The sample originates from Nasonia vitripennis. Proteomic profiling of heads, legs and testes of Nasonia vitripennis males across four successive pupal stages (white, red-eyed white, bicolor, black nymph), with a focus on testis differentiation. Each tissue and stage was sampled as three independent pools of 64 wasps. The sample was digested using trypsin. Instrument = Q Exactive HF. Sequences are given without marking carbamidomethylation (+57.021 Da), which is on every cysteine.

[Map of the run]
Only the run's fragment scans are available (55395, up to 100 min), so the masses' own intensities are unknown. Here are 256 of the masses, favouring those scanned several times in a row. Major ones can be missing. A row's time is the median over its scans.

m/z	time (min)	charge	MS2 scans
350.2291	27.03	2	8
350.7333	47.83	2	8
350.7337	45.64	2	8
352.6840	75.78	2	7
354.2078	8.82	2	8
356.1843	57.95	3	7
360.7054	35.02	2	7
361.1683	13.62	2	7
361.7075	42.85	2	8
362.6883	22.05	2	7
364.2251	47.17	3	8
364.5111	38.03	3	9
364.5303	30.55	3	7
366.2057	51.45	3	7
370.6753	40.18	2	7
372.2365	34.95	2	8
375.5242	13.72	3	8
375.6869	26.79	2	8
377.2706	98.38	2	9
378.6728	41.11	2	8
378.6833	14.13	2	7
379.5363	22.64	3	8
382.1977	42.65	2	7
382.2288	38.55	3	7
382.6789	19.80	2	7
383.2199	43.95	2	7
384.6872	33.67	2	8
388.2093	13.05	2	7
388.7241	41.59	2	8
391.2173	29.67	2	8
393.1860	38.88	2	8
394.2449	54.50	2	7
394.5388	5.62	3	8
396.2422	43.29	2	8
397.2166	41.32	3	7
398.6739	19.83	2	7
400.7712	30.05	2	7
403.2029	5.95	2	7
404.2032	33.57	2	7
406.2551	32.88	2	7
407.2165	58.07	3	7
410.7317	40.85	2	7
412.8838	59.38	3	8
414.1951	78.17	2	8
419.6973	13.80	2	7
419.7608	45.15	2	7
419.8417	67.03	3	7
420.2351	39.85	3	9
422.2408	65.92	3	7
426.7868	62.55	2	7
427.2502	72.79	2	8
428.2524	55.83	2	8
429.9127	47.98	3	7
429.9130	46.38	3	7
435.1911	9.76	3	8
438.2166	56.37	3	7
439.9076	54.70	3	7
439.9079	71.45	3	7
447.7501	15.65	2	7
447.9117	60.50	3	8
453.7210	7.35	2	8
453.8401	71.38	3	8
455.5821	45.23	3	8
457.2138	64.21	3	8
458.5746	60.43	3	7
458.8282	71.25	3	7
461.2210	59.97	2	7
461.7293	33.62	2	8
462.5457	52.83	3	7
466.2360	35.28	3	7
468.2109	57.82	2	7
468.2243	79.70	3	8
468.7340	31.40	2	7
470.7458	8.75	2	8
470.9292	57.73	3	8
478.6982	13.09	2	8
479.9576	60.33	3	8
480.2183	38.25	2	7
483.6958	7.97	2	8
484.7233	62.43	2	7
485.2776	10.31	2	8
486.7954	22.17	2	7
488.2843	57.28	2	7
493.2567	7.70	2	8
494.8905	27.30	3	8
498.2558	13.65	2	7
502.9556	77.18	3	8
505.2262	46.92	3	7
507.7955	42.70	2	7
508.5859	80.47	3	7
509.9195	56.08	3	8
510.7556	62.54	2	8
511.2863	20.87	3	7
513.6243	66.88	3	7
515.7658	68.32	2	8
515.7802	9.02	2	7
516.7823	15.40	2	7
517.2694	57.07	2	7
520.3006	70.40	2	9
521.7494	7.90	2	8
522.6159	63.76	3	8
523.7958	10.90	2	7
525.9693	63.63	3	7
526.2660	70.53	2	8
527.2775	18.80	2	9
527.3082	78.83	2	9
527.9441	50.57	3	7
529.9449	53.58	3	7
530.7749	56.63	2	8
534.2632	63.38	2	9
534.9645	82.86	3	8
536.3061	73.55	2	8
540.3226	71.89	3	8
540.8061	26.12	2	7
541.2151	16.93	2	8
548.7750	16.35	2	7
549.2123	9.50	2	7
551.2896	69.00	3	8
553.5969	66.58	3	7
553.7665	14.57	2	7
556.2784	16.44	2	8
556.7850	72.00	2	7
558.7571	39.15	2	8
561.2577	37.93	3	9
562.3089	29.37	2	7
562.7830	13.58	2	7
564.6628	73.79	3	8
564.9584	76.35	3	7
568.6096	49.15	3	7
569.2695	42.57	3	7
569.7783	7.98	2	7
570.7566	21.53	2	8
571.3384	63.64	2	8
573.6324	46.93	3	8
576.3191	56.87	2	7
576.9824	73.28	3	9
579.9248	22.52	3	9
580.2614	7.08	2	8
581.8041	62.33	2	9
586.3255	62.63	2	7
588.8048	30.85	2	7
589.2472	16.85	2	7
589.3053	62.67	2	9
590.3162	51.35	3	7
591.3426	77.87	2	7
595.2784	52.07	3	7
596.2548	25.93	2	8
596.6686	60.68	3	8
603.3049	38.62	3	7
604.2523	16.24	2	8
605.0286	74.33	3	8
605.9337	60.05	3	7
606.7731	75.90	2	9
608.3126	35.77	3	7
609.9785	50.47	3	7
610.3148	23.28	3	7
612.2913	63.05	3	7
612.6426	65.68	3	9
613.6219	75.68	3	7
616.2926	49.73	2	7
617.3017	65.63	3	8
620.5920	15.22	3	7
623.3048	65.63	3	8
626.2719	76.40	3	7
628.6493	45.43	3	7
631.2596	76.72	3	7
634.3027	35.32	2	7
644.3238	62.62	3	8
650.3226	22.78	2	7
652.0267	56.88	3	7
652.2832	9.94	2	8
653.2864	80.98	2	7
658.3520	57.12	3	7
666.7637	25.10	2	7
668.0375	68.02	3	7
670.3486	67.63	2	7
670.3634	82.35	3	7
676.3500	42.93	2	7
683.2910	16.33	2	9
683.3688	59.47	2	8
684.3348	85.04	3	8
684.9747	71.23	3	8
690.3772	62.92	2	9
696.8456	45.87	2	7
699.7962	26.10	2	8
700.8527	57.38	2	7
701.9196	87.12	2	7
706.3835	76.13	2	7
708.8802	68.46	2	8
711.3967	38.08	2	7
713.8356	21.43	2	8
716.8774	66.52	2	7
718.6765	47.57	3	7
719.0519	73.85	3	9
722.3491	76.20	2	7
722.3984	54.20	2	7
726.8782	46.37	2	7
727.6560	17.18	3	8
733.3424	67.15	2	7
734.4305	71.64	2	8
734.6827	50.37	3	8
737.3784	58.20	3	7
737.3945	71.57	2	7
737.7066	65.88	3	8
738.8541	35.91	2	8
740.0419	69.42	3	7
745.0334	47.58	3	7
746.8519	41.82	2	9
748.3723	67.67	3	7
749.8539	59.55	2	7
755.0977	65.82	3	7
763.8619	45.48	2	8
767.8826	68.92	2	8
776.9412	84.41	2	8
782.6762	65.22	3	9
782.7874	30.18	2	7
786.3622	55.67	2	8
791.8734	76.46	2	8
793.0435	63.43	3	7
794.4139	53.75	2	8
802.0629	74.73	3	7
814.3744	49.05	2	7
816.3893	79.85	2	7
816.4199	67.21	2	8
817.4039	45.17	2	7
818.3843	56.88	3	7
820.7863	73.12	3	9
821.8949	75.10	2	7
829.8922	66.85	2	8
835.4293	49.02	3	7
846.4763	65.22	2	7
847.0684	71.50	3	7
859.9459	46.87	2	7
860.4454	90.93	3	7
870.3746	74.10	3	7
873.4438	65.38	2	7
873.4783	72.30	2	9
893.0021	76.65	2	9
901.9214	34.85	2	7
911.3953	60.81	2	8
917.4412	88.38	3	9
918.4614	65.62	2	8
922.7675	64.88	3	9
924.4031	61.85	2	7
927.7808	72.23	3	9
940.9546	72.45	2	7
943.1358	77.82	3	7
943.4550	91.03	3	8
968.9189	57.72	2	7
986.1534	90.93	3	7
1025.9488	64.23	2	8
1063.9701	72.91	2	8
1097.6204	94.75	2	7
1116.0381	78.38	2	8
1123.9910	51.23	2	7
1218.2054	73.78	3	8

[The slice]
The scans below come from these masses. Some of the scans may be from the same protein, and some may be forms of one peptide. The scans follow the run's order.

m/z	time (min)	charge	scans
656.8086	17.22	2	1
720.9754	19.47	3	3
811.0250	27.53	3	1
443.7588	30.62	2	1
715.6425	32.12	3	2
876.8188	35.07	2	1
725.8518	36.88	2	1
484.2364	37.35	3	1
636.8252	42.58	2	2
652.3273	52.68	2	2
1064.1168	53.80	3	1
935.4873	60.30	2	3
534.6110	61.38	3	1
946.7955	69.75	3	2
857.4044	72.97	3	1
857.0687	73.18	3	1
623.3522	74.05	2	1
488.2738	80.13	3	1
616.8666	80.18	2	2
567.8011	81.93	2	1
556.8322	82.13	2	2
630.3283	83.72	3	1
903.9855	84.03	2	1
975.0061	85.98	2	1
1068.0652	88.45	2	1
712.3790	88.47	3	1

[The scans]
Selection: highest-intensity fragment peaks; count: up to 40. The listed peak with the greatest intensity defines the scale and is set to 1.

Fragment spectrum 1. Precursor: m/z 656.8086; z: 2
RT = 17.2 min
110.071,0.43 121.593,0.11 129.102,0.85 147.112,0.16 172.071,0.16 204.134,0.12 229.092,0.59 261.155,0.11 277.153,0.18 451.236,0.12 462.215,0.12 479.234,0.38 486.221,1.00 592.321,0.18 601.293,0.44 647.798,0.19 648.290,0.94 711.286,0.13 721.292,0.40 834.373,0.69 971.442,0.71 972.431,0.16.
Peptide call: NGGIHLENGCGGK
Assignment confidence: 99%
From: Ubiquitin-like domain-containing protein (A0A7M7T9E3)
Peak labels: 110.071 (immonium H), 129.102 (y1-H2O), 147.112 (y1), 172.071 (b2), 204.134 (y2), 229.092 (b3), 261.155 (y3), 462.215 (b5-NH3), 479.234 (b5), 486.221 (y9 2+), 592.321 (b6), 647.798 (prec-H2O 2+), 648.290 (prec-NH3 2+), 721.292 (y7), 834.373 (y8), 971.442 (y9)

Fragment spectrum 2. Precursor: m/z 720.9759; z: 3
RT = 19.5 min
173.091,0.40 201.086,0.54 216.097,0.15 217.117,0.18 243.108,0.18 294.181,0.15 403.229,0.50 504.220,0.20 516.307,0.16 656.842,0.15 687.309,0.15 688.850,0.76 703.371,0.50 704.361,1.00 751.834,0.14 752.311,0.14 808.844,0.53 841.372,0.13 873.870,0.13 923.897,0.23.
Peptide call: AENTENEDTENM[Oxidation]NHIVER
Assignment confidence: 90%
From: Ubiquitin-like domain-containing protein (A0A7M7T9E3)
Peak labels: 173.091 (a2), 201.086 (b2), 216.097 (int. NT), 403.229 (y3), 516.307 (y4), 687.309 (y11 2+), 751.834 (y12 2+), 808.844 (y13 2+), 923.897 (y15 2+)

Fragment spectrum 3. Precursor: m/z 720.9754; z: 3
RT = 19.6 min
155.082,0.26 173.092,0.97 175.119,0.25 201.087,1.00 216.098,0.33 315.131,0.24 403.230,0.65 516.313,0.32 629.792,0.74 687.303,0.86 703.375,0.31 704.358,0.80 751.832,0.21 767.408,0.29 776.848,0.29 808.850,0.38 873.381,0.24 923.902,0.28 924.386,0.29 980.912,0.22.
The same precursor as scan 2 and at about the same time. Recurring here: that scan's b2, y3, y4, y11 2+, y12 2+, y13 2+ and y15 2+.
Peptide call: AENTENEDTENM[Oxidation]NHIVER
Assignment confidence: 99%
From: Ubiquitin-like domain-containing protein (A0A7M7T9E3)
Peak labels: 173.092 (a2), 175.119 (y1), 201.087 (b2), 216.098 (int. NT), 315.131 (b3), 403.230 (y3), 516.313 (y4), 629.792 (y10 2+), 687.303 (y11 2+), 751.832 (y12 2+), 767.408 (y6), 776.848 (y13-CH4SO 2+), 808.850 (y13 2+), 873.381 (y14 2+), 923.902 (y15 2+), 980.912 (y16 2+)

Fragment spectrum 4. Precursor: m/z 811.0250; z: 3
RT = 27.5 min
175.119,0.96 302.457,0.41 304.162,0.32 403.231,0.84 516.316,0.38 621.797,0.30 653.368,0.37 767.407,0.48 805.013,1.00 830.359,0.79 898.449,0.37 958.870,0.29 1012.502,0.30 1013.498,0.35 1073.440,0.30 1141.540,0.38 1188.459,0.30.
Peptide call: ERAENTENEDTENMNHIVER at M+1
Assignment confidence: 99%
From: Ubiquitin-like domain-containing protein (A0A7M7T9E3)
Peak labels: 175.119 (y1), 304.162 (y2), 403.231 (y3), 516.316 (y4), 621.797 (y10 2+), 653.368 (y5), 767.407 (y6), 805.013 (prec-NH3 3+), 830.359 (b7), 898.449 (y7), 1012.502 (y8), 1013.498 (y8 M+1), 1073.440 (b9), 1141.540 (y9), 1188.459 (b10)

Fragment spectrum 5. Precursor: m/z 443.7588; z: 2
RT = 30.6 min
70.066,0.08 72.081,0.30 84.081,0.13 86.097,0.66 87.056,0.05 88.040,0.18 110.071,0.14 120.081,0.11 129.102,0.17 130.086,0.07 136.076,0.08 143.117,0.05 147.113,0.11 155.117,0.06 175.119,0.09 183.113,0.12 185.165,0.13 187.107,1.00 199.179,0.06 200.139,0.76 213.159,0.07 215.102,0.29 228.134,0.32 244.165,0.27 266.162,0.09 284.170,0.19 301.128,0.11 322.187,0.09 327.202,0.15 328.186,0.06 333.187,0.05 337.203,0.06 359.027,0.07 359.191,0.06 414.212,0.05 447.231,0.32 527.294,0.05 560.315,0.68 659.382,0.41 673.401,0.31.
Peptide call: NLVLNGTR
Assignment confidence: 99%
From: Ubiquitin-like domain-containing protein (A0A7M7T9E3)
Peak labels: 72.081 (immonium V), 86.097 (immonium L/I), 87.056 (a1), 175.119 (y1), 185.165 (int. LV-CO), 200.139 (a2), 213.159 (int. LV), 228.134 (b2), 327.202 (b3), 333.187 (y3), 447.231 (y4), 560.315 (y5), 659.382 (y6)

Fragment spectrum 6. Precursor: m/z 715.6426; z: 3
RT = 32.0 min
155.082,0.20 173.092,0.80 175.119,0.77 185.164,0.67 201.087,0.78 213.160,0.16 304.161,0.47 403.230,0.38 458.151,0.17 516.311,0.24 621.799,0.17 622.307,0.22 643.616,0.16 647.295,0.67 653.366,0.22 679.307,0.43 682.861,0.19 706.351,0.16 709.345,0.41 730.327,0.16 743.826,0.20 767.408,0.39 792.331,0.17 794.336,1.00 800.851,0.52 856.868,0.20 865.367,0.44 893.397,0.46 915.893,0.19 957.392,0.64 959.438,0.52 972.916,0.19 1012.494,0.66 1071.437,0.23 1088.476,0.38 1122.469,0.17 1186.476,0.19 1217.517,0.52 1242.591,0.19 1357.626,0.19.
Compared with scan 3, the neutral mass is about 16.00 Da lighter. Recurring here: scan 3's b2, y1, y3, y4 and y6. Shifted by that mass, divided by the ion's charge: that scan's y10 2+ to 621.799, y11 2+ to 679.307, y12 2+ to 743.826, y13 2+ to 800.851, y14 2+ to 865.367.
Peptide call: AENTENEDTENMNHIVER
Assignment confidence: 99%
From: Ubiquitin-like domain-containing protein (A0A7M7T9E3)
Peak labels: 173.092 (a2), 175.119 (y1), 185.164 (int. IV-CO), 201.087 (b2), 213.160 (int. IV), 304.161 (y2), 403.230 (y3), 516.311 (y4), 621.799 (y10 2+), 653.366 (y5), 679.307 (y11 2+), 743.826 (y12 2+), 767.408 (y6), 792.331 (y13-NH3 2+), 800.851 (y13 2+), 856.868 (y14-NH3 2+), 865.367 (y14 2+), 915.893 (y15 2+), 972.916 (y16 2+), 1012.494 (y8), 1242.591 (y10), 1357.626 (y11)
Looks chimeric with: GSTDNYM[Oxidation]DDIER/2 at m/z 716.29, with 647.295 (y5), 794.336 (y6), 957.392 (y7), 1071.437 (y8)

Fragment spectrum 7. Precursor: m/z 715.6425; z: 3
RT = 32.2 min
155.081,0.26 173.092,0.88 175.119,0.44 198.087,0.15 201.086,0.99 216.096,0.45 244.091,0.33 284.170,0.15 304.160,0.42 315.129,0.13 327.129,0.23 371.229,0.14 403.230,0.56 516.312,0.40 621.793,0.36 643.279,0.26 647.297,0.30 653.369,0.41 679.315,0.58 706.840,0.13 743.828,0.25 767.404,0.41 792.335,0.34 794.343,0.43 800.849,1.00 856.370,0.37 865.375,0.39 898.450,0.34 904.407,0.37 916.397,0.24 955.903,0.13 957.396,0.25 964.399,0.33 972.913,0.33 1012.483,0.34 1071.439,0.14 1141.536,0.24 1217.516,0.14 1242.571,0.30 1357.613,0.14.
Same precursor as scan 6 and at about the same time. The peaks in common include scan 6's y10, y10 2+, y11, y11 2+, y12 2+, y13 2+, y14 2+ and y16 2+.
Peptide call: AENTENEDTENMNHIVER
Assignment confidence: 99%
From: Ubiquitin-like domain-containing protein (A0A7M7T9E3)
Peak labels: 173.092 (a2), 175.119 (y1), 198.087 (int. NT-H2O), 201.086 (b2), 216.096 (int. NT), 244.091 (int. EN), 304.160 (y2), 315.129 (b3), 403.230 (y3), 516.312 (y4), 621.793 (y10 2+), 653.369 (y5), 679.315 (y11 2+), 743.828 (y12 2+), 767.404 (y6), 792.335 (y13-NH3 2+), 800.849 (y13 2+), 856.370 (y14-H2O 2+), 865.375 (y14 2+), 898.450 (y7), 964.399 (y16-NH3 2+), 972.913 (y16 2+), 1012.483 (y8), 1141.536 (y9), 1242.571 (y10), 1357.613 (y11)

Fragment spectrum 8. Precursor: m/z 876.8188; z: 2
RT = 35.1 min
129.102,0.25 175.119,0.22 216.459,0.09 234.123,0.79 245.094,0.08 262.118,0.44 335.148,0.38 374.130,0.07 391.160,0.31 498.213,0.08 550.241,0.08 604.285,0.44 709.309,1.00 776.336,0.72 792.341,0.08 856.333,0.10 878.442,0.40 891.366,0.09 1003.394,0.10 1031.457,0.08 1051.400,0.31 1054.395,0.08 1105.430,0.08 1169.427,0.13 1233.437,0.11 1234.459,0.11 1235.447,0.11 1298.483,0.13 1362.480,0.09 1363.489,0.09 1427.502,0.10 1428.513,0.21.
Peptide call: NFEEDDM[Oxidation]M[Oxidation]PNYCR
Assignment confidence: 99%
From: Ubiquitin-like domain-containing protein (A0A7M7T9E3)
Peak labels: 175.119 (y1), 234.123 (a2), 245.094 (b2-NH3), 262.118 (b2), 335.148 (y2), 374.130 (b3-NH3), 391.160 (b3), 498.213 (y3), 709.309 (y5), 792.341 (y6-CH4SO), 856.333 (y6), 1003.394 (y7), 1169.427 (y9-CH4SO), 1233.437 (y9), 1298.483 (y10-CH4SO), 1362.480 (y10), 1363.489 (y10 M+1)

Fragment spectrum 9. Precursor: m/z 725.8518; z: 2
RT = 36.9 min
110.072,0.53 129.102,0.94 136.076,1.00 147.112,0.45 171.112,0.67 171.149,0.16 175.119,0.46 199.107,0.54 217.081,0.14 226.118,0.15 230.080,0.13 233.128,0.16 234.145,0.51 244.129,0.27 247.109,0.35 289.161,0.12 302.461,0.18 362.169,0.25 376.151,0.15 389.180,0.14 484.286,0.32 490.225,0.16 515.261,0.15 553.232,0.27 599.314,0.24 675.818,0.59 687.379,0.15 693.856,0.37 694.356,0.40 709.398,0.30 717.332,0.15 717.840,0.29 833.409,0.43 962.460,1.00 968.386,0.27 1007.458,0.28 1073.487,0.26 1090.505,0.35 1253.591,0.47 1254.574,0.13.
Peptide call: M[Oxidation]VELGFDKPENR
Assignment confidence: 99%
From: Ubiquitin-like domain-containing protein (A0A7M7T9E3)
Peak labels: 175.119 (y1), 247.109 (b2), 289.161 (y2), 376.151 (b3), 515.261 (y4), 693.856 (prec-CH4SO 2+), 694.356 (prec-CH4SO 2+ M+1), 717.332 (prec-NH3 2+), 962.460 (y8)
Looks chimeric with: TPYQEYADHLSK/2 at m/z 726.34, with 147.112 (y1), 199.107 (b2), 234.145 (y2), 362.169 (b3), 484.286 (y4), 490.225 (b4), 599.314 (y5), 833.409 (y7), 1090.505 (y9)

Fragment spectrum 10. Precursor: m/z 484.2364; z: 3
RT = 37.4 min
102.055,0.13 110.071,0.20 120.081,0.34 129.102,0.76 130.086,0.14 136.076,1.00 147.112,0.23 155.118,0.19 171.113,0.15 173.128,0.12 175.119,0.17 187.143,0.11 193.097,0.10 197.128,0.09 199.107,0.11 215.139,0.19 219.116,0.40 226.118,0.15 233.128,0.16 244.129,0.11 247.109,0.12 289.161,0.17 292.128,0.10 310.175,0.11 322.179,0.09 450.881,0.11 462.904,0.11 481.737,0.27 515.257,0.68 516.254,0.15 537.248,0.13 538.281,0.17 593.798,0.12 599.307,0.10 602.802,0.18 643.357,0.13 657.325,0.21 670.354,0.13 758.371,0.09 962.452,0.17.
The same neutral mass as scan 9, in a different charge state and at about the same time. Recurring here: that scan's b2, y1, y2, y4 and y8.
Peptide call: M[Oxidation]VELGFDKPENR
Assignment confidence: 99%
From: Ubiquitin-like domain-containing protein (A0A7M7T9E3)
Peak labels: 102.055 (immonium E), 120.081 (immonium F), 175.119 (y1), 219.116 (a2), 247.109 (b2), 289.161 (y2), 322.179 (y5 2+), 462.904 (prec-CH4SO 3+), 481.737 (y8 2+), 515.257 (y4), 538.281 (y9 2+), 593.798 (y10-H2O 2+), 602.802 (y10 2+), 643.357 (y5), 758.371 (y6), 962.452 (y8)

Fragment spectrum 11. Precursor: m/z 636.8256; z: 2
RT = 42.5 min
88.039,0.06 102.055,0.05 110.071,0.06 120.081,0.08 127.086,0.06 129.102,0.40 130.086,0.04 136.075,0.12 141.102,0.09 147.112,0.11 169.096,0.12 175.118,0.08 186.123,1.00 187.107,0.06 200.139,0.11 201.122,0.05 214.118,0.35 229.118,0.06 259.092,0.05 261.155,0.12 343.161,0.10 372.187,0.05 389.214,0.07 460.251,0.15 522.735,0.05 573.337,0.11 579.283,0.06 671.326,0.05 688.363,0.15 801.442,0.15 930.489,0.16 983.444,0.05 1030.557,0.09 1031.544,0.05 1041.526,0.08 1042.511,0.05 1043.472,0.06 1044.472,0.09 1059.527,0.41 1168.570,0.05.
Peptide call: NVEELDLAQNK
Assignment confidence: 99%
From: Ubiquitin-like domain-containing protein (A0A7M7T9E3)
Peak labels: 88.039 (immonium D), 102.055 (immonium E), 129.102 (y1-H2O), 130.086 (y1-NH3), 147.112 (y1), 186.123 (a2), 201.122 (int. VE-CO), 214.118 (b2), 229.118 (int. VE), 259.092 (int. EE), 261.155 (y2), 343.161 (b3), 372.187 (y3-NH3), 389.214 (y3), 460.251 (y4), 573.337 (y5), 671.326 (y6-NH3), 688.363 (y6), 801.442 (y7), 930.489 (y8), 1041.526 (y9-H2O), 1042.511 (y9-NH3), 1059.527 (y9)

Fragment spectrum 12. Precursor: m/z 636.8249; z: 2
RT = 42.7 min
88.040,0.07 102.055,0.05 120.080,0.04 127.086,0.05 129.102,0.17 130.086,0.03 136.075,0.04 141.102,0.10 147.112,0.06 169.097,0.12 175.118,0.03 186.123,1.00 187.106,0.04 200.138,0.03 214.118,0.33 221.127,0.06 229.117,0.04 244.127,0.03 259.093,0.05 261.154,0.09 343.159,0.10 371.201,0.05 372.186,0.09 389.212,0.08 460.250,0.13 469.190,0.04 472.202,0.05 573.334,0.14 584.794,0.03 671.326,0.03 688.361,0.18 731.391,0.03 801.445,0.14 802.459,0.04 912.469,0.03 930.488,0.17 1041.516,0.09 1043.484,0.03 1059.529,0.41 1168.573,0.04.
The same precursor as scan 11 and at about the same time. Recurring here: that scan's y2, y3, y4, y5, y6, y7, y8 and y9.
Peptide call: NVEELDLAQNK
Assignment confidence: 99%
From: Ubiquitin-like domain-containing protein (A0A7M7T9E3)
Peak labels: 88.040 (immonium D), 102.055 (immonium E), 129.102 (y1-H2O), 130.086 (y1-NH3), 147.112 (y1), 186.123 (a2), 214.118 (b2), 229.117 (int. VE), 244.127 (y2-NH3), 259.093 (int. EE), 261.154 (y2), 343.159 (b3), 371.201 (y3-H2O), 372.186 (y3-NH3), 389.212 (y3), 460.250 (y4), 472.202 (b4), 573.334 (y5), 688.361 (y6), 801.445 (y7), 912.469 (y8-H2O), 930.488 (y8), 1041.516 (y9-H2O), 1059.529 (y9)

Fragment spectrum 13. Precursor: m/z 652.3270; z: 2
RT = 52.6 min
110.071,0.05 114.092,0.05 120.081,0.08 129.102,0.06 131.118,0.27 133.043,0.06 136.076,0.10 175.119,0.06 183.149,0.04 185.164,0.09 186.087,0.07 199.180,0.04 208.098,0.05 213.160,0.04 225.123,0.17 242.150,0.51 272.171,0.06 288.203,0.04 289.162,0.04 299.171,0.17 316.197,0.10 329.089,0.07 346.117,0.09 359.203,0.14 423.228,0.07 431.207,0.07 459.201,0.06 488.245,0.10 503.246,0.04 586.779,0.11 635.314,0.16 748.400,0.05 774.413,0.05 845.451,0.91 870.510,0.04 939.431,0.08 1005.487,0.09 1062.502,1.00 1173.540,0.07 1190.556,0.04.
Peptide call: IQGCPLFESPR
Assignment confidence: 99%
From: Ubiquitin-like domain-containing protein (A0A7M7T9E3)
Peak labels: 120.081 (immonium F), 133.043 (immonium C(cam)), 175.119 (y1), 186.087 (int. QG), 225.123 (b2-NH3), 242.150 (b2), 272.171 (y2), 299.171 (b3), 346.117 (int. QGC), 359.203 (y3), 423.228 (y7 2+), 431.207 (a4), 459.201 (b4), 488.245 (y4), 503.246 (y8 2+), 586.779 (y10-H2O 2+), 635.314 (y5), 748.400 (y6), 845.451 (y7), 1005.487 (y8), 1062.502 (y9), 1173.540 (y10-NH3), 1190.556 (y10)

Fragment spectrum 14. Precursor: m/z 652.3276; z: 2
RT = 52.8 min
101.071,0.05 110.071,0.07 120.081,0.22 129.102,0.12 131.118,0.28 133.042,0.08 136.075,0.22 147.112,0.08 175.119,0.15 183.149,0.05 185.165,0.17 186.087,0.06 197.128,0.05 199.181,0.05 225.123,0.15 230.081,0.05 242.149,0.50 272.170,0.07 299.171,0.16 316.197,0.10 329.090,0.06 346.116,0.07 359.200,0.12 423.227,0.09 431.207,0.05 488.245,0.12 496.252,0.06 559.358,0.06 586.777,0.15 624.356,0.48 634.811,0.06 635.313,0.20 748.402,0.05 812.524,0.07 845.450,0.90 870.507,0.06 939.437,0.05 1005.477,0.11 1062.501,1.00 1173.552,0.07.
Same precursor as scan 13 and at about the same time. Recurring here: scan 13's y3, y4, y5, y6, y7, y7 2+, y8 and y9.
Peptide call: IQGCPLFESPR
Assignment confidence: 99%
From: Ubiquitin-like domain-containing protein (A0A7M7T9E3)
Peak labels: 101.071 (immonium Q), 120.081 (immonium F), 133.042 (immonium C(cam)), 175.119 (y1), 186.087 (int. QG), 225.123 (b2-NH3), 242.149 (b2), 272.170 (y2), 299.171 (b3), 346.116 (int. QGC), 359.200 (y3), 423.227 (y7 2+), 488.245 (y4), 586.777 (y10-H2O 2+), 635.313 (y5), 748.402 (y6), 845.450 (y7), 1005.477 (y8), 1062.501 (y9)

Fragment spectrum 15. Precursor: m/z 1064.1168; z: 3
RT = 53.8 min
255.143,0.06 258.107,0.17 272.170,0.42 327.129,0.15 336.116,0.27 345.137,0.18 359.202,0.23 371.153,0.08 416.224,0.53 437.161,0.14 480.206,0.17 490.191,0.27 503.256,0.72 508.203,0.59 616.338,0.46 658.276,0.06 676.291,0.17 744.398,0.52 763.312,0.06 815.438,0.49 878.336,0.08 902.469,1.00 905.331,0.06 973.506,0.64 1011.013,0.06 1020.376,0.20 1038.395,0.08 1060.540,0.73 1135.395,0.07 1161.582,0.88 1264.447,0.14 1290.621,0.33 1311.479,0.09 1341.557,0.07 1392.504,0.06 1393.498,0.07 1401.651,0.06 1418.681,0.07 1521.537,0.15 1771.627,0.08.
Peptide call: YGDTAPASDCCLTDDEQETSASAQLSGSPR at M+1
Assignment confidence: 99%
From: Ubiquitin-like domain-containing protein (A0A7M7T9E3)
Peak labels: 255.143 (y2-NH3), 258.107 (int. EQ), 272.170 (y2), 336.116 (b3), 345.137 (int. GDTA), 359.202 (y3), 371.153 (int. PASD), 416.224 (y4), 437.161 (b4), 480.206 (a5), 490.191 (b5-H2O), 503.256 (y5), 508.203 (b5), 616.338 (y6), 658.276 (b7-H2O), 676.291 (b7), 744.398 (y7), 763.312 (b8), 815.438 (y8), 878.336 (b9), 902.469 (y9), 973.506 (y10), 1020.376 (b10-H2O), 1038.395 (b10), 1060.540 (y11), 1161.582 (y12), 1290.621 (y13), 1311.479 (b12), 1341.557 (y25 2+), 1401.651 (y14-NH3), 1418.681 (y14), 1771.627 (b16)

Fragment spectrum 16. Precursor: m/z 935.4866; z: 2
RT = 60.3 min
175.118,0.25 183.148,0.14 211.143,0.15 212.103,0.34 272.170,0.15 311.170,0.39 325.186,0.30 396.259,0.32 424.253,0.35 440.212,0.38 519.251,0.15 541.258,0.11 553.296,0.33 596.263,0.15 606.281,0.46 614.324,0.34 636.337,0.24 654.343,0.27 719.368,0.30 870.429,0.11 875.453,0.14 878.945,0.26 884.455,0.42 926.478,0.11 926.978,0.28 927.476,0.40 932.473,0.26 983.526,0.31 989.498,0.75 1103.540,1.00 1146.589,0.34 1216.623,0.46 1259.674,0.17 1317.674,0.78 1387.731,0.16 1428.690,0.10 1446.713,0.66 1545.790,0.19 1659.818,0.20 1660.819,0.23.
Peptide call: LPNVETLNGGGVISSQER
Assignment confidence: 99%
From: Ubiquitin-like domain-containing protein (A0A7M7T9E3)
Peak labels: 175.118 (y1), 183.148 (a2), 211.143 (b2), 212.103 (int. PN), 311.170 (int. PNV), 325.186 (b3), 396.259 (a4), 424.253 (b4), 440.212 (int. PNVE), 519.251 (y4), 541.258 (int. PNVET), 553.296 (b5), 606.281 (y5), 636.337 (b6-H2O), 654.343 (b6), 719.368 (y6), 870.429 (y17-NH3 2+), 875.453 (y8), 878.945 (y17 2+), 926.478 (prec-H2O 2+), 926.978 (prec-NH3 2+), 927.476 (prec-NH3 2+ M+1), 932.473 (y9), 989.498 (y10), 1103.540 (y11), 1216.623 (y12), 1317.674 (y13), 1428.690 (y14-H2O), 1446.713 (y14), 1545.790 (y15), 1659.818 (y16), 1660.819 (y16 M+1)

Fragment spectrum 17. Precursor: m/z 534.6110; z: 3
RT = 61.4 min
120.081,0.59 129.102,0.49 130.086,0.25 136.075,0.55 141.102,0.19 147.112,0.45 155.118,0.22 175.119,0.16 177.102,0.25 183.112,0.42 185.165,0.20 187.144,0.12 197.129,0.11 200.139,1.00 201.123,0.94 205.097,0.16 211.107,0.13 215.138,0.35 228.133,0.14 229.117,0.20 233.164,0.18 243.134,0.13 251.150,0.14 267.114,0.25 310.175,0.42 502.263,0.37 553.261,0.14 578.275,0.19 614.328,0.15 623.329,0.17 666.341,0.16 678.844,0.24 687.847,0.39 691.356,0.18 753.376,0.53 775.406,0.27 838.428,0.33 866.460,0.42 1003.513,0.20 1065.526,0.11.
Peptide call: NLEELHLSLNEYK
Assignment confidence: 99%
From: Ubiquitin-like domain-containing protein (A0A7M7T9E3)
Peak labels: 129.102 (y1-H2O), 130.086 (y1-NH3), 136.075 (immonium Y), 147.112 (y1), 183.112 (int. LS-H2O), 200.139 (a2), 201.123 (int. LS), 211.107 (b2-NH3), 215.138 (int. LE-CO), 228.133 (b2), 243.134 (int. LE), 251.150 (int. LH), 310.175 (y2), 502.263 (y8 2+), 553.261 (y4), 623.329 (y10 2+), 666.341 (y5), 678.844 (y11-H2O 2+), 687.847 (y11 2+), 753.376 (y6), 866.460 (y7), 1003.513 (y8)

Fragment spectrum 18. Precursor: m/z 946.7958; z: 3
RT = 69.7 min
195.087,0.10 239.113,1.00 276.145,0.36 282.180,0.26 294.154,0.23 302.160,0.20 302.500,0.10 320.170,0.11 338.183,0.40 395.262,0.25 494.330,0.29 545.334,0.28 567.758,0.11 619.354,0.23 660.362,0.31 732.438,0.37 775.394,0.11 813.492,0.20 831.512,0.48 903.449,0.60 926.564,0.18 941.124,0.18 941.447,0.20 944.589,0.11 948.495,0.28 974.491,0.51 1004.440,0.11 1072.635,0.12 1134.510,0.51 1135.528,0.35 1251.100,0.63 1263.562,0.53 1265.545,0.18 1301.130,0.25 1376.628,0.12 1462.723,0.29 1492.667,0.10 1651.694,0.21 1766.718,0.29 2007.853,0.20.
Peptide call: HTVPALLVLQDCDIECAGADDEKLR
Assignment confidence: 99%
From: Ubiquitin-like domain-containing protein (A0A7M7T9E3)
Peak labels: 239.113 (b2), 282.180 (int. PAL), 320.170 (b3-H2O), 338.183 (b3), 395.262 (int. PALL), 494.330 (int. PALLV), 545.334 (y4), 567.758 (y10 2+), 619.354 (b6), 660.362 (y5), 732.438 (b7), 775.394 (y6), 813.492 (b8-H2O), 831.512 (b8), 903.449 (y8), 926.564 (b9-H2O), 941.124 (prec-NH3 3+), 944.589 (b9), 974.491 (y9), 1004.440 (y17 2+), 1072.635 (b10), 1134.510 (y10), 1251.100 (y22 2+), 1263.562 (y11), 1376.628 (y12), 1462.723 (b13), 1651.694 (y14), 1766.718 (y15), 2007.853 (y17)

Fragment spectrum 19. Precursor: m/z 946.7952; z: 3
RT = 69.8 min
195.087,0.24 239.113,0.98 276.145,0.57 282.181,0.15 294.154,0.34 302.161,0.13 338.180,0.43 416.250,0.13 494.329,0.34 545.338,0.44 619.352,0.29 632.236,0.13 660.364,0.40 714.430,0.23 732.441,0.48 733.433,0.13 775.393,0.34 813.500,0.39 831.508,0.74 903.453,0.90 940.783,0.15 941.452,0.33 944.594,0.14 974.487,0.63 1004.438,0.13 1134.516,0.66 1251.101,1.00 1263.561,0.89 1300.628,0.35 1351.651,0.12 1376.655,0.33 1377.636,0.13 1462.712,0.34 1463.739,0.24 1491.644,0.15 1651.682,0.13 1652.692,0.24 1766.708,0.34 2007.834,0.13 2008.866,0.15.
Same precursor as scan 18 and at about the same time. Recurring here: scan 18's y9, y10, y11, y12, y14, y15, y17 2+ and y22 2+.
Peptide call: HTVPALLVLQDCDIECAGADDEKLR
Assignment confidence: 99%
From: Ubiquitin-like domain-containing protein (A0A7M7T9E3)
Peak labels: 239.113 (b2), 282.181 (int. PAL), 338.180 (b3), 416.250 (b8 2+), 494.329 (int. PALLV), 545.338 (y4), 619.352 (b6), 660.364 (y5), 714.430 (b7-H2O), 732.441 (b7), 775.393 (y6), 813.500 (b8-H2O), 831.508 (b8), 903.453 (y8), 940.783 (prec-H2O 3+), 944.594 (b9), 974.487 (y9), 1004.438 (y17 2+), 1134.516 (y10), 1251.101 (y22 2+), 1263.561 (y11), 1300.628 (y23 2+), 1376.655 (y12), 1462.712 (b13), 1651.682 (y14), 1652.692 (y14 M+1), 1766.708 (y15)

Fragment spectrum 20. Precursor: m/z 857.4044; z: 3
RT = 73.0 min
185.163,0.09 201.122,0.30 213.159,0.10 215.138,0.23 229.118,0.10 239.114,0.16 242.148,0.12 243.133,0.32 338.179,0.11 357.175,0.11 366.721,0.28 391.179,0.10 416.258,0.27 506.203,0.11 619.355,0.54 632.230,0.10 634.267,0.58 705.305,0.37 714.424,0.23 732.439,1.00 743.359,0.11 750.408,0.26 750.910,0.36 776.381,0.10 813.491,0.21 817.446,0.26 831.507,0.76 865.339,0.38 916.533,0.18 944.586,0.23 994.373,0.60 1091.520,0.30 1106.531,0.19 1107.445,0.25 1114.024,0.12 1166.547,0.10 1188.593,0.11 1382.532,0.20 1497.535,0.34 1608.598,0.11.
Peptide call: HTVPALLVLQDCDIECAGADDEK at M+1
Assignment confidence: 99%
From: Ubiquitin-like domain-containing protein (A0A7M7T9E3)
Peak labels: 185.163 (int. LV-CO), 201.122 (int. TV), 213.159 (int. LV), 215.138 (int. IE-CO), 229.118 (int. DI), 239.114 (b2), 242.148 (int. LQ), 243.133 (int. IE), 338.179 (b3), 357.175 (int. LQD), 366.721 (b7 2+), 391.179 (y3), 416.258 (b8 2+), 506.203 (y4), 619.355 (b6), 634.267 (y6), 705.305 (y7), 714.424 (b7-H2O), 732.439 (b7), 813.491 (b8-H2O), 831.507 (b8), 865.339 (y8), 944.586 (b9), 994.373 (y9), 1107.445 (y10), 1382.532 (y12), 1497.535 (y13), 1608.598 (y14-NH3)

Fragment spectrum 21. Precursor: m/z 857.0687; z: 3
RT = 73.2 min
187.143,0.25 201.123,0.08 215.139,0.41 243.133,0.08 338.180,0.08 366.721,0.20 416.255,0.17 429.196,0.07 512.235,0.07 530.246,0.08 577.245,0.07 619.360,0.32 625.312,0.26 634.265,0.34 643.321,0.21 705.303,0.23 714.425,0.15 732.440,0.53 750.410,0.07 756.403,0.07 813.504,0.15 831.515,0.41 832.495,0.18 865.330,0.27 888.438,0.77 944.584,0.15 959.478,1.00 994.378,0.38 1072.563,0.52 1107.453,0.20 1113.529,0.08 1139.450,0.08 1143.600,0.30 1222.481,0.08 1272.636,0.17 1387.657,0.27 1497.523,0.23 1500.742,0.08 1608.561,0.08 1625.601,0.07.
Compared with scan 19, the neutral mass is about 269.18 Da lighter. Shared peaks include that scan's b3, b6, b7, b8, b8 2+ and b9. Moved by the same mass: that scan's y8 to 634.265 (y6 here), y9 to 705.303 (y7 here), y10 to 865.330 (y8 here), y11 to 994.378 (y9 here), y12 to 1107.453 (y10 here).
Peptide call: HTVPALLVLQDCDIECAGADDEK
Assignment confidence: 99%
From: Ubiquitin-like domain-containing protein (A0A7M7T9E3)
Peak labels: 201.123 (int. TV), 243.133 (int. IE), 338.180 (b3), 366.721 (b7 2+), 416.255 (b8 2+), 577.245 (y5), 619.360 (b6), 634.265 (y6), 705.303 (y7), 714.425 (b7-H2O), 732.440 (b7), 813.504 (b8-H2O), 831.515 (b8), 865.330 (y8), 944.584 (b9), 994.378 (y9), 1107.453 (y10), 1222.481 (y11), 1497.523 (y13), 1608.561 (y14-NH3), 1625.601 (y14)
Looks chimeric with: TLIDEAIAGNDQDLVK/2 at m/z 857.95, with 215.139 (b2), 643.321 (b6), 888.438 (y8), 959.478 (y9), 1072.563 (y10), 1113.529 (b11), 1143.600 (y11), 1272.636 (y12), 1387.657 (y13), 1500.742 (y14)

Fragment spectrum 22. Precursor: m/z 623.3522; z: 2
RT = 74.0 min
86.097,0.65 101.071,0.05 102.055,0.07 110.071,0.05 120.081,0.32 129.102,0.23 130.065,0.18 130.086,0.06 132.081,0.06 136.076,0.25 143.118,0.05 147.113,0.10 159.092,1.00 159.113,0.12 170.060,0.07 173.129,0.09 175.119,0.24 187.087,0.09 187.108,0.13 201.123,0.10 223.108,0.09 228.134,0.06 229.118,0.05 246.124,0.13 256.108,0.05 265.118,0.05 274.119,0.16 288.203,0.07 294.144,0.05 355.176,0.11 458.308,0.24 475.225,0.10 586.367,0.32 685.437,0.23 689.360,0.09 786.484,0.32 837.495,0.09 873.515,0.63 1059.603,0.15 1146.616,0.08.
Peptide call: VSWSTVQGLIR
Assignment confidence: 99%
From: Ubiquitin-like domain-containing protein (A0A7M7T9E3)
Peak labels: 86.097 (immonium L/I), 101.071 (immonium Q), 159.092 (immonium W), 159.113 (a2), 173.129 (int. TV-CO), 175.119 (y1), 187.108 (b2), 201.123 (int. TV), 228.134 (int. VQ), 246.124 (int. SW-CO), 256.108 (int. SW-H2O), 274.119 (int. SW), 288.203 (y2), 355.176 (b3-H2O), 458.308 (y4), 586.367 (y5), 685.437 (y6), 786.484 (y7), 873.515 (y8), 1059.603 (y9), 1146.616 (y10)

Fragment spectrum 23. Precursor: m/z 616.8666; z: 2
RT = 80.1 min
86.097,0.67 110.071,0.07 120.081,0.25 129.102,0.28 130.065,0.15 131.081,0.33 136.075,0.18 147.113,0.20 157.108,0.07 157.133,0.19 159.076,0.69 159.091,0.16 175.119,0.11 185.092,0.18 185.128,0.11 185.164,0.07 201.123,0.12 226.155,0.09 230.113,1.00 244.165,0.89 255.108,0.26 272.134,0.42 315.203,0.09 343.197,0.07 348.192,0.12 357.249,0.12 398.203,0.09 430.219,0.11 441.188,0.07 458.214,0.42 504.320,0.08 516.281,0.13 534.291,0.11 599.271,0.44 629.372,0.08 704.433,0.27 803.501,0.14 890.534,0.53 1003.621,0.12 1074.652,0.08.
Peptide call: SAALSVSIFIPK
Assignment confidence: 99%
From: Ubiquitin-like domain-containing protein (A0A7M7T9E3)
Peak labels: 86.097 (immonium L/I), 120.081 (immonium F), 129.102 (y1-H2O), 131.081 (a2), 147.113 (y1), 157.133 (int. AL-CO), 159.076 (b2), 185.128 (int. AL), 201.123 (int. LS), 226.155 (y2-H2O), 230.113 (b3), 244.165 (y2), 315.203 (a4), 343.197 (b4), 348.192 (int. SIF), 357.249 (y3), 504.320 (y4), 704.433 (y6), 803.501 (y7), 890.534 (y8), 1003.621 (y9), 1074.652 (y10)

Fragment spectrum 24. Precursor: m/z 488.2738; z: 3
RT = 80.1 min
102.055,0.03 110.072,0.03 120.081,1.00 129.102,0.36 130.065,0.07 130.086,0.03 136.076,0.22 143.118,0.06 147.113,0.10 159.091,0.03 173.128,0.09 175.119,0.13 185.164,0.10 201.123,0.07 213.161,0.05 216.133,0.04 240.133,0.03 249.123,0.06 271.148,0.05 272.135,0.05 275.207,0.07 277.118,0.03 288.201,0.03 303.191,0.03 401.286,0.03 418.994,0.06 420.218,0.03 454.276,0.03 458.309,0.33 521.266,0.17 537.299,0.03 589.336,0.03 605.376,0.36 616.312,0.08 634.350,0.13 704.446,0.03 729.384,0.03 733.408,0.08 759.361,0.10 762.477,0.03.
Peptide call: LSKWDEVFGILR
Assignment confidence: 99%
From: Ubiquitin-like domain-containing protein (A0A7M7T9E3)
Peak labels: 102.055 (immonium E), 120.081 (immonium F), 159.091 (immonium W), 173.128 (a2), 175.119 (y1), 201.123 (b2), 216.133 (int. SK), 288.201 (y2), 303.191 (y5 2+), 401.286 (y3), 458.309 (y4), 605.376 (y5), 704.446 (y6), 759.361 (b6)
Looks chimeric with: CLASAIIVITTSGR/3 at m/z 487.94, with 420.218 (y4), 521.266 (y5), 616.312 (b6), 634.350 (y6)

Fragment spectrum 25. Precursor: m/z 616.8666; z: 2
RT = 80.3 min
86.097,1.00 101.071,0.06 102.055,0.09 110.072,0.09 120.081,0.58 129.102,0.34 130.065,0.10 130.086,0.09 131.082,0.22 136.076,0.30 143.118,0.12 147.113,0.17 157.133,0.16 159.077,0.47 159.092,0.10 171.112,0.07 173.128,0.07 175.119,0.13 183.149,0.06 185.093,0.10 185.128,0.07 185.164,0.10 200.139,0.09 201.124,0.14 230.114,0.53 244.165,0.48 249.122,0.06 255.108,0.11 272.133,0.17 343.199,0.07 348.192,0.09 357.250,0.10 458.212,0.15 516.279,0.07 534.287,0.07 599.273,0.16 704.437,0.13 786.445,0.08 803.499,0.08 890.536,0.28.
Same precursor as scan 23 and at about the same time. Recurring here: that scan's b3, b4, y1, y2, y3, y6, y7 and y8.
Peptide call: SAALSVSIFIPK
Assignment confidence: 99%
From: Ubiquitin-like domain-containing protein (A0A7M7T9E3)
Peak labels: 86.097 (immonium L/I), 120.081 (immonium F), 129.102 (y1-H2O), 130.086 (y1-NH3), 131.082 (a2), 147.113 (y1), 157.133 (int. AL-CO), 159.077 (b2), 173.128 (int. LS-CO), 185.128 (int. AL), 201.124 (int. LS), 230.114 (b3), 244.165 (y2), 343.199 (b4), 348.192 (int. SIF), 357.250 (y3), 704.437 (y6), 803.499 (y7), 890.536 (y8)

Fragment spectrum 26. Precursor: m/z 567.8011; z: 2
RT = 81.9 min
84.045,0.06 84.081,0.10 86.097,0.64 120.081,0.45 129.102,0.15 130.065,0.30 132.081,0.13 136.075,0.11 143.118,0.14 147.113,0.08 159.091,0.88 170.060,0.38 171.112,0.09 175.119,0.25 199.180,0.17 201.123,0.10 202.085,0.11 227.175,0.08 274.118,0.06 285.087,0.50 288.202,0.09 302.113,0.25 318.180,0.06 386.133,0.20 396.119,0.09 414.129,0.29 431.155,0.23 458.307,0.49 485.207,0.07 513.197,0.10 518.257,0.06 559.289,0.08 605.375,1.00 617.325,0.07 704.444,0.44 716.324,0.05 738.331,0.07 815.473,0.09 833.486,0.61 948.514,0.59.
Against scan 24, this peptide measures about 328.21 Da lighter. The peaks in common include scan 24's y1, y2, y4, y5 and y6. Moved by the same mass: that scan's b6 to 431.155 (b3 here).
Peptide call: WDEVFGILR
Assignment confidence: 99%
From: Ubiquitin-like domain-containing protein (A0A7M7T9E3)
Peak labels: 84.045 (immonium E-H2O), 86.097 (immonium L/I), 120.081 (immonium F), 143.118 (int. GI-CO), 159.091 (immonium W), 171.112 (int. GI), 175.119 (y1), 199.180 (int. IL-CO), 227.175 (int. IL), 274.118 (a2), 288.202 (y2), 302.113 (b2), 318.180 (int. FGI), 431.155 (b3), 458.307 (y4), 559.289 (prec-NH3 2+), 605.375 (y5), 704.444 (y6), 815.473 (y7-H2O), 833.486 (y7), 948.514 (y8)

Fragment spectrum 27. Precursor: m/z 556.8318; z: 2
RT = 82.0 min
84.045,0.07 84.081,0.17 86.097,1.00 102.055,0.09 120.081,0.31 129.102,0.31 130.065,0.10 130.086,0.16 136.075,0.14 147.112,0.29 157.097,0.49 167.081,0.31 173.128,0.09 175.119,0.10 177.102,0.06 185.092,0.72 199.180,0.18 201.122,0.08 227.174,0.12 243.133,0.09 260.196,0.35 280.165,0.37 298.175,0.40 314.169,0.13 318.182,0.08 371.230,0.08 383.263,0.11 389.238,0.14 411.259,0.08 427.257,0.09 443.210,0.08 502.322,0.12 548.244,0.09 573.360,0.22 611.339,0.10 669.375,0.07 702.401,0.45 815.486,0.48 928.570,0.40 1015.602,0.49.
Peptide call: PSLLEALELK
Assignment confidence: 99%
From: Ubiquitin-like domain-containing protein (A0A7M7T9E3)
Peak labels: 84.045 (immonium E-H2O), 84.081 (immonium K-NH3), 86.097 (immonium L/I), 102.055 (immonium E), 129.102 (y1-H2O), 130.086 (y1-NH3), 147.112 (y1), 157.097 (a2), 167.081 (b2-H2O), 173.128 (int. SL-CO), 185.092 (b2), 199.180 (int. LL-CO), 201.122 (int. SL), 227.174 (int. LL), 243.133 (int. LE), 260.196 (y2), 280.165 (b3-H2O), 298.175 (b3), 314.169 (int. LEA), 371.230 (y3-H2O), 383.263 (a4), 389.238 (y3), 411.259 (b4), 427.257 (int. LLEA), 443.210 (int. EALE), 502.322 (y4), 573.360 (y5), 611.339 (b6), 702.401 (y6), 815.486 (y7), 928.570 (y8), 1015.602 (y9)

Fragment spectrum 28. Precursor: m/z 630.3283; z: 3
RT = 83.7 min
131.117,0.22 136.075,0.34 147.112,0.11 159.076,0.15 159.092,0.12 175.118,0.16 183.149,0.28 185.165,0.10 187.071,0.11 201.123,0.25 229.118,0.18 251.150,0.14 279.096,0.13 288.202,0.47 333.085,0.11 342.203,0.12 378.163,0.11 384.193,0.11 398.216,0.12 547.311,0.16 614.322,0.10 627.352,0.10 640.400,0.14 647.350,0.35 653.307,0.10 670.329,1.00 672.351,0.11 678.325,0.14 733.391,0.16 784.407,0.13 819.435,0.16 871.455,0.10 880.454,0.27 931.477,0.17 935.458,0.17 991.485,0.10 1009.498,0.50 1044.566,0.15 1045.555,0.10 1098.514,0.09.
Peptide call: LHFTGNPIEFWSEIAK
Assignment confidence: 90%
From: Ubiquitin-like domain-containing protein (A0A7M7T9E3)
Peak labels: 147.112 (y1), 159.076 (int. TG), 159.092 (immonium W), 201.123 (y2-NH3), 251.150 (b2), 384.193 (b7 2+), 398.216 (b3), 547.311 (y5), 653.307 (b6-NH3), 670.329 (b6), 733.391 (y6), 880.454 (b8), 991.485 (b9-H2O), 1009.498 (b9)

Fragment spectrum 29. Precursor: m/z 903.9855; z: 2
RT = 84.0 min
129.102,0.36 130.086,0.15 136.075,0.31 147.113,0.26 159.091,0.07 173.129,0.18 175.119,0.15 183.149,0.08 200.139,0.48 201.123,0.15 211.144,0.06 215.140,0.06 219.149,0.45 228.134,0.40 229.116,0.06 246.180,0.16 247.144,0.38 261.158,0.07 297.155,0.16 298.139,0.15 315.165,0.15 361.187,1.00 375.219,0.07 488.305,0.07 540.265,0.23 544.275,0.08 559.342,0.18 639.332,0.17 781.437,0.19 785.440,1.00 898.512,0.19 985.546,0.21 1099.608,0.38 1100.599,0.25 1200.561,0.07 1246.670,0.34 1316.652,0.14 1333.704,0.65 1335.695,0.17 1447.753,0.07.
Peptide call: FVNLSFNSLPEALEVK
Assignment confidence: 99%
From: Ubiquitin-like domain-containing protein (A0A7M7T9E3)
Peak labels: 129.102 (y1-H2O), 130.086 (y1-NH3), 147.113 (y1), 173.129 (int. LS-CO), 183.149 (int. LP-CO), 200.139 (int. NL-CO), 201.123 (int. LS), 211.144 (int. LP), 219.149 (a2), 228.134 (int. NL), 246.180 (y2), 247.144 (b2), 297.155 (int. NLS-H2O), 298.139 (int. PEA), 315.165 (int. NLS), 361.187 (b3), 375.219 (y3), 488.305 (y4), 540.265 (int. PEALE), 544.275 (b5-NH3), 559.342 (y5), 639.332 (int. PEALEV), 785.440 (y7), 898.512 (y8), 985.546 (y9), 1099.608 (y10), 1246.670 (y11), 1316.652 (y12-NH3), 1333.704 (y12)

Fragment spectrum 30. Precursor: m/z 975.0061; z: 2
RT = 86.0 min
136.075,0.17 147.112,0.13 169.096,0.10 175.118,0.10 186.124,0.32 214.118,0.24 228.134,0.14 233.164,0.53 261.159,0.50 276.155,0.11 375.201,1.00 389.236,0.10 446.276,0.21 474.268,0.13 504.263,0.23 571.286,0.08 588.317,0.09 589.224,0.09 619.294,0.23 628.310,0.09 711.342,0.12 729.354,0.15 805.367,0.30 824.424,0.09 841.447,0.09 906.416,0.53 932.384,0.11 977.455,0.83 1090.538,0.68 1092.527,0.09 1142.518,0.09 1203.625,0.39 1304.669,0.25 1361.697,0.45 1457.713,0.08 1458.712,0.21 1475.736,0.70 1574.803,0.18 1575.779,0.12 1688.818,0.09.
Peptide call: FLNVNGTLLATWDDIEK
Assignment confidence: 99%
From: Ubiquitin-like domain-containing protein (A0A7M7T9E3)
Peak labels: 147.112 (y1), 186.124 (int. NV-CO), 214.118 (int. NV), 228.134 (int. LN), 233.164 (a2), 261.159 (b2), 276.155 (y2), 375.201 (b3), 389.236 (y3), 446.276 (a4), 474.268 (b4), 504.263 (y4), 571.286 (b5-NH3), 588.317 (b5), 619.294 (y5), 628.310 (b6-NH3), 729.354 (b7-NH3), 805.367 (y6), 841.447 (b8-H2O), 906.416 (y7), 977.455 (y8), 1090.538 (y9), 1203.625 (y10), 1304.669 (y11), 1361.697 (y12), 1457.713 (y13-H2O), 1458.712 (y13-NH3), 1475.736 (y13), 1574.803 (y14)

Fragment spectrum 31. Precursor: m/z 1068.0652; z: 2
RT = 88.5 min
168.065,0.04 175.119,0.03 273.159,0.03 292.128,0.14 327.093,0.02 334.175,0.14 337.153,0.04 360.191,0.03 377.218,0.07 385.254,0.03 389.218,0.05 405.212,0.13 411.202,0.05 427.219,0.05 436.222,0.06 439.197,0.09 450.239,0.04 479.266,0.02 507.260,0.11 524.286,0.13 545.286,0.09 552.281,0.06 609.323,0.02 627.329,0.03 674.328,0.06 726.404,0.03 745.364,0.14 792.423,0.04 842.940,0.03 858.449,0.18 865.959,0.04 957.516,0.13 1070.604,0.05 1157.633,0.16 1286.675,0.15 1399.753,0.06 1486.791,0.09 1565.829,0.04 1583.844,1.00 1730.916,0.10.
Peptide call: LGYAFPSLESLVLAECPIR
Assignment confidence: 99%
From: Ubiquitin-like domain-containing protein (A0A7M7T9E3)
Peak labels: 175.119 (y1), 292.128 (int. GYA), 334.175 (b3), 377.218 (a4), 385.254 (y3), 405.212 (b4), 427.219 (int. PSLE), 439.197 (int. GYAF), 524.286 (a5), 545.286 (y4), 552.281 (b5), 627.329 (int. PSLESL), 674.328 (y5), 745.364 (y6), 792.423 (y14 2+), 858.449 (y7), 865.959 (y15 2+), 957.516 (y8), 1070.604 (y9), 1157.633 (y10), 1286.675 (y11), 1399.753 (y12), 1486.791 (y13), 1565.829 (y14-H2O), 1583.844 (y14), 1730.916 (y15)

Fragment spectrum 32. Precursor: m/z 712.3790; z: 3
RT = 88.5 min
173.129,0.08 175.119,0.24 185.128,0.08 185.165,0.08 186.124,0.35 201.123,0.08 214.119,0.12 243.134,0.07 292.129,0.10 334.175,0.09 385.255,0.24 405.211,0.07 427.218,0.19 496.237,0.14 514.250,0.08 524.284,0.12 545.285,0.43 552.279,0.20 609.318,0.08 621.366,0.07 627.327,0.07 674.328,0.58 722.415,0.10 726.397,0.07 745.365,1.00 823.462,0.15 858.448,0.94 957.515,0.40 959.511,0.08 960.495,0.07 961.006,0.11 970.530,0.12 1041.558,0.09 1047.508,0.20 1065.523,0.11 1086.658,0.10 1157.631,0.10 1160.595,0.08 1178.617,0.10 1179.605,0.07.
Same neutral mass as scan 31, in a different charge state and at about the same time. Shared peaks include scan 31's y1, y3, y4, y5, y6, y7, y8 and y10.
Peptide call: LGYAFPSLESLVLAECPIR
Assignment confidence: 99%
From: Ubiquitin-like domain-containing protein (A0A7M7T9E3)
Peak labels: 173.129 (int. SL-CO), 175.119 (y1), 185.128 (int. LA), 201.123 (int. SL), 243.134 (int. LE), 292.129 (int. GYA), 334.175 (b3), 385.255 (y3), 405.211 (b4), 427.218 (int. PSLE), 514.250 (int. PSLES), 524.284 (a5), 545.285 (y4), 552.279 (b5), 674.328 (y5), 745.365 (y6), 858.448 (y7), 957.515 (y8), 1047.508 (b10-H2O), 1065.523 (b10), 1157.631 (y10), 1160.595 (b11-H2O), 1178.617 (b11)

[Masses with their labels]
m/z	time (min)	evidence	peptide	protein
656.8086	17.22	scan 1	NGGIHLENGCGGK	Ubiquitin-like domain-containing protein (A0A7M7T9E3)
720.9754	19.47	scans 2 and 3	AENTENEDTENM[Oxidation]NHIVER	Ubiquitin-like domain-containing protein (A0A7M7T9E3)
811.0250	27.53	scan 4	ERAENTENEDTENMNHIVER at M+1	Ubiquitin-like domain-containing protein (A0A7M7T9E3)
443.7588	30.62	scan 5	NLVLNGTR	Ubiquitin-like domain-containing protein (A0A7M7T9E3)
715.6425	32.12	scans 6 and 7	AENTENEDTENMNHIVER	Ubiquitin-like domain-containing protein (A0A7M7T9E3)
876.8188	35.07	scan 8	NFEEDDM[Oxidation]M[Oxidation]PNYCR	Ubiquitin-like domain-containing protein (A0A7M7T9E3)
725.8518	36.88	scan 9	M[Oxidation]VELGFDKPENR	Ubiquitin-like domain-containing protein (A0A7M7T9E3)
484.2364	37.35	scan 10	M[Oxidation]VELGFDKPENR	Ubiquitin-like domain-containing protein (A0A7M7T9E3)
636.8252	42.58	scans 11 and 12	NVEELDLAQNK	Ubiquitin-like domain-containing protein (A0A7M7T9E3)
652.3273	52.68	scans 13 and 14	IQGCPLFESPR	Ubiquitin-like domain-containing protein (A0A7M7T9E3)
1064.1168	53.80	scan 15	YGDTAPASDCCLTDDEQETSASAQLSGSPR at M+1	Ubiquitin-like domain-containing protein (A0A7M7T9E3)
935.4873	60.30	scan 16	LPNVETLNGGGVISSQER	Ubiquitin-like domain-containing protein (A0A7M7T9E3)
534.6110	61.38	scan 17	NLEELHLSLNEYK	Ubiquitin-like domain-containing protein (A0A7M7T9E3)
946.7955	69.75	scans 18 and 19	HTVPALLVLQDCDIECAGADDEKLR	Ubiquitin-like domain-containing protein (A0A7M7T9E3)
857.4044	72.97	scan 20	HTVPALLVLQDCDIECAGADDEK at M+1	Ubiquitin-like domain-containing protein (A0A7M7T9E3)
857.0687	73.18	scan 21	HTVPALLVLQDCDIECAGADDEK	Ubiquitin-like domain-containing protein (A0A7M7T9E3)
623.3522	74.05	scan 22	VSWSTVQGLIR	Ubiquitin-like domain-containing protein (A0A7M7T9E3)
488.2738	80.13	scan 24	LSKWDEVFGILR	Ubiquitin-like domain-containing protein (A0A7M7T9E3)
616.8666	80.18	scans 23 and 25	SAALSVSIFIPK	Ubiquitin-like domain-containing protein (A0A7M7T9E3)
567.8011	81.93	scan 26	WDEVFGILR	Ubiquitin-like domain-containing protein (A0A7M7T9E3)
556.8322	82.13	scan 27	PSLLEALELK	Ubiquitin-like domain-containing protein (A0A7M7T9E3)
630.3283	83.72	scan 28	LHFTGNPIEFWSEIAK	Ubiquitin-like domain-containing protein (A0A7M7T9E3)
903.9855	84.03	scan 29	FVNLSFNSLPEALEVK	Ubiquitin-like domain-containing protein (A0A7M7T9E3)
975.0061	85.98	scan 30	FLNVNGTLLATWDDIEK	Ubiquitin-like domain-containing protein (A0A7M7T9E3)
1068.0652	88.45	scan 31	LGYAFPSLESLVLAECPIR	Ubiquitin-like domain-containing protein (A0A7M7T9E3)
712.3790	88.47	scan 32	LGYAFPSLESLVLAECPIR	Ubiquitin-like domain-containing protein (A0A7M7T9E3)

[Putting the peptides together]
- Scans 1, 2, 3, 4, 5, 6, 7, 8, 9, 10, 11, 12, 13, 14, 15, 16, 17, 18, 19, 20, 21, 22, 23, 24, 25, 26, 27, 28, 29, 30, 31 and 32: 22 peptides of Ubiquitin-like domain-containing protein (A0A7M7T9E3). These scans cover residues 2-53, 58-82, 87-109, 116-131, 140-158, 162-186, 193-227, 235-267, 271-283, 305-321, 333-343 and 358-375 of its 530 residues.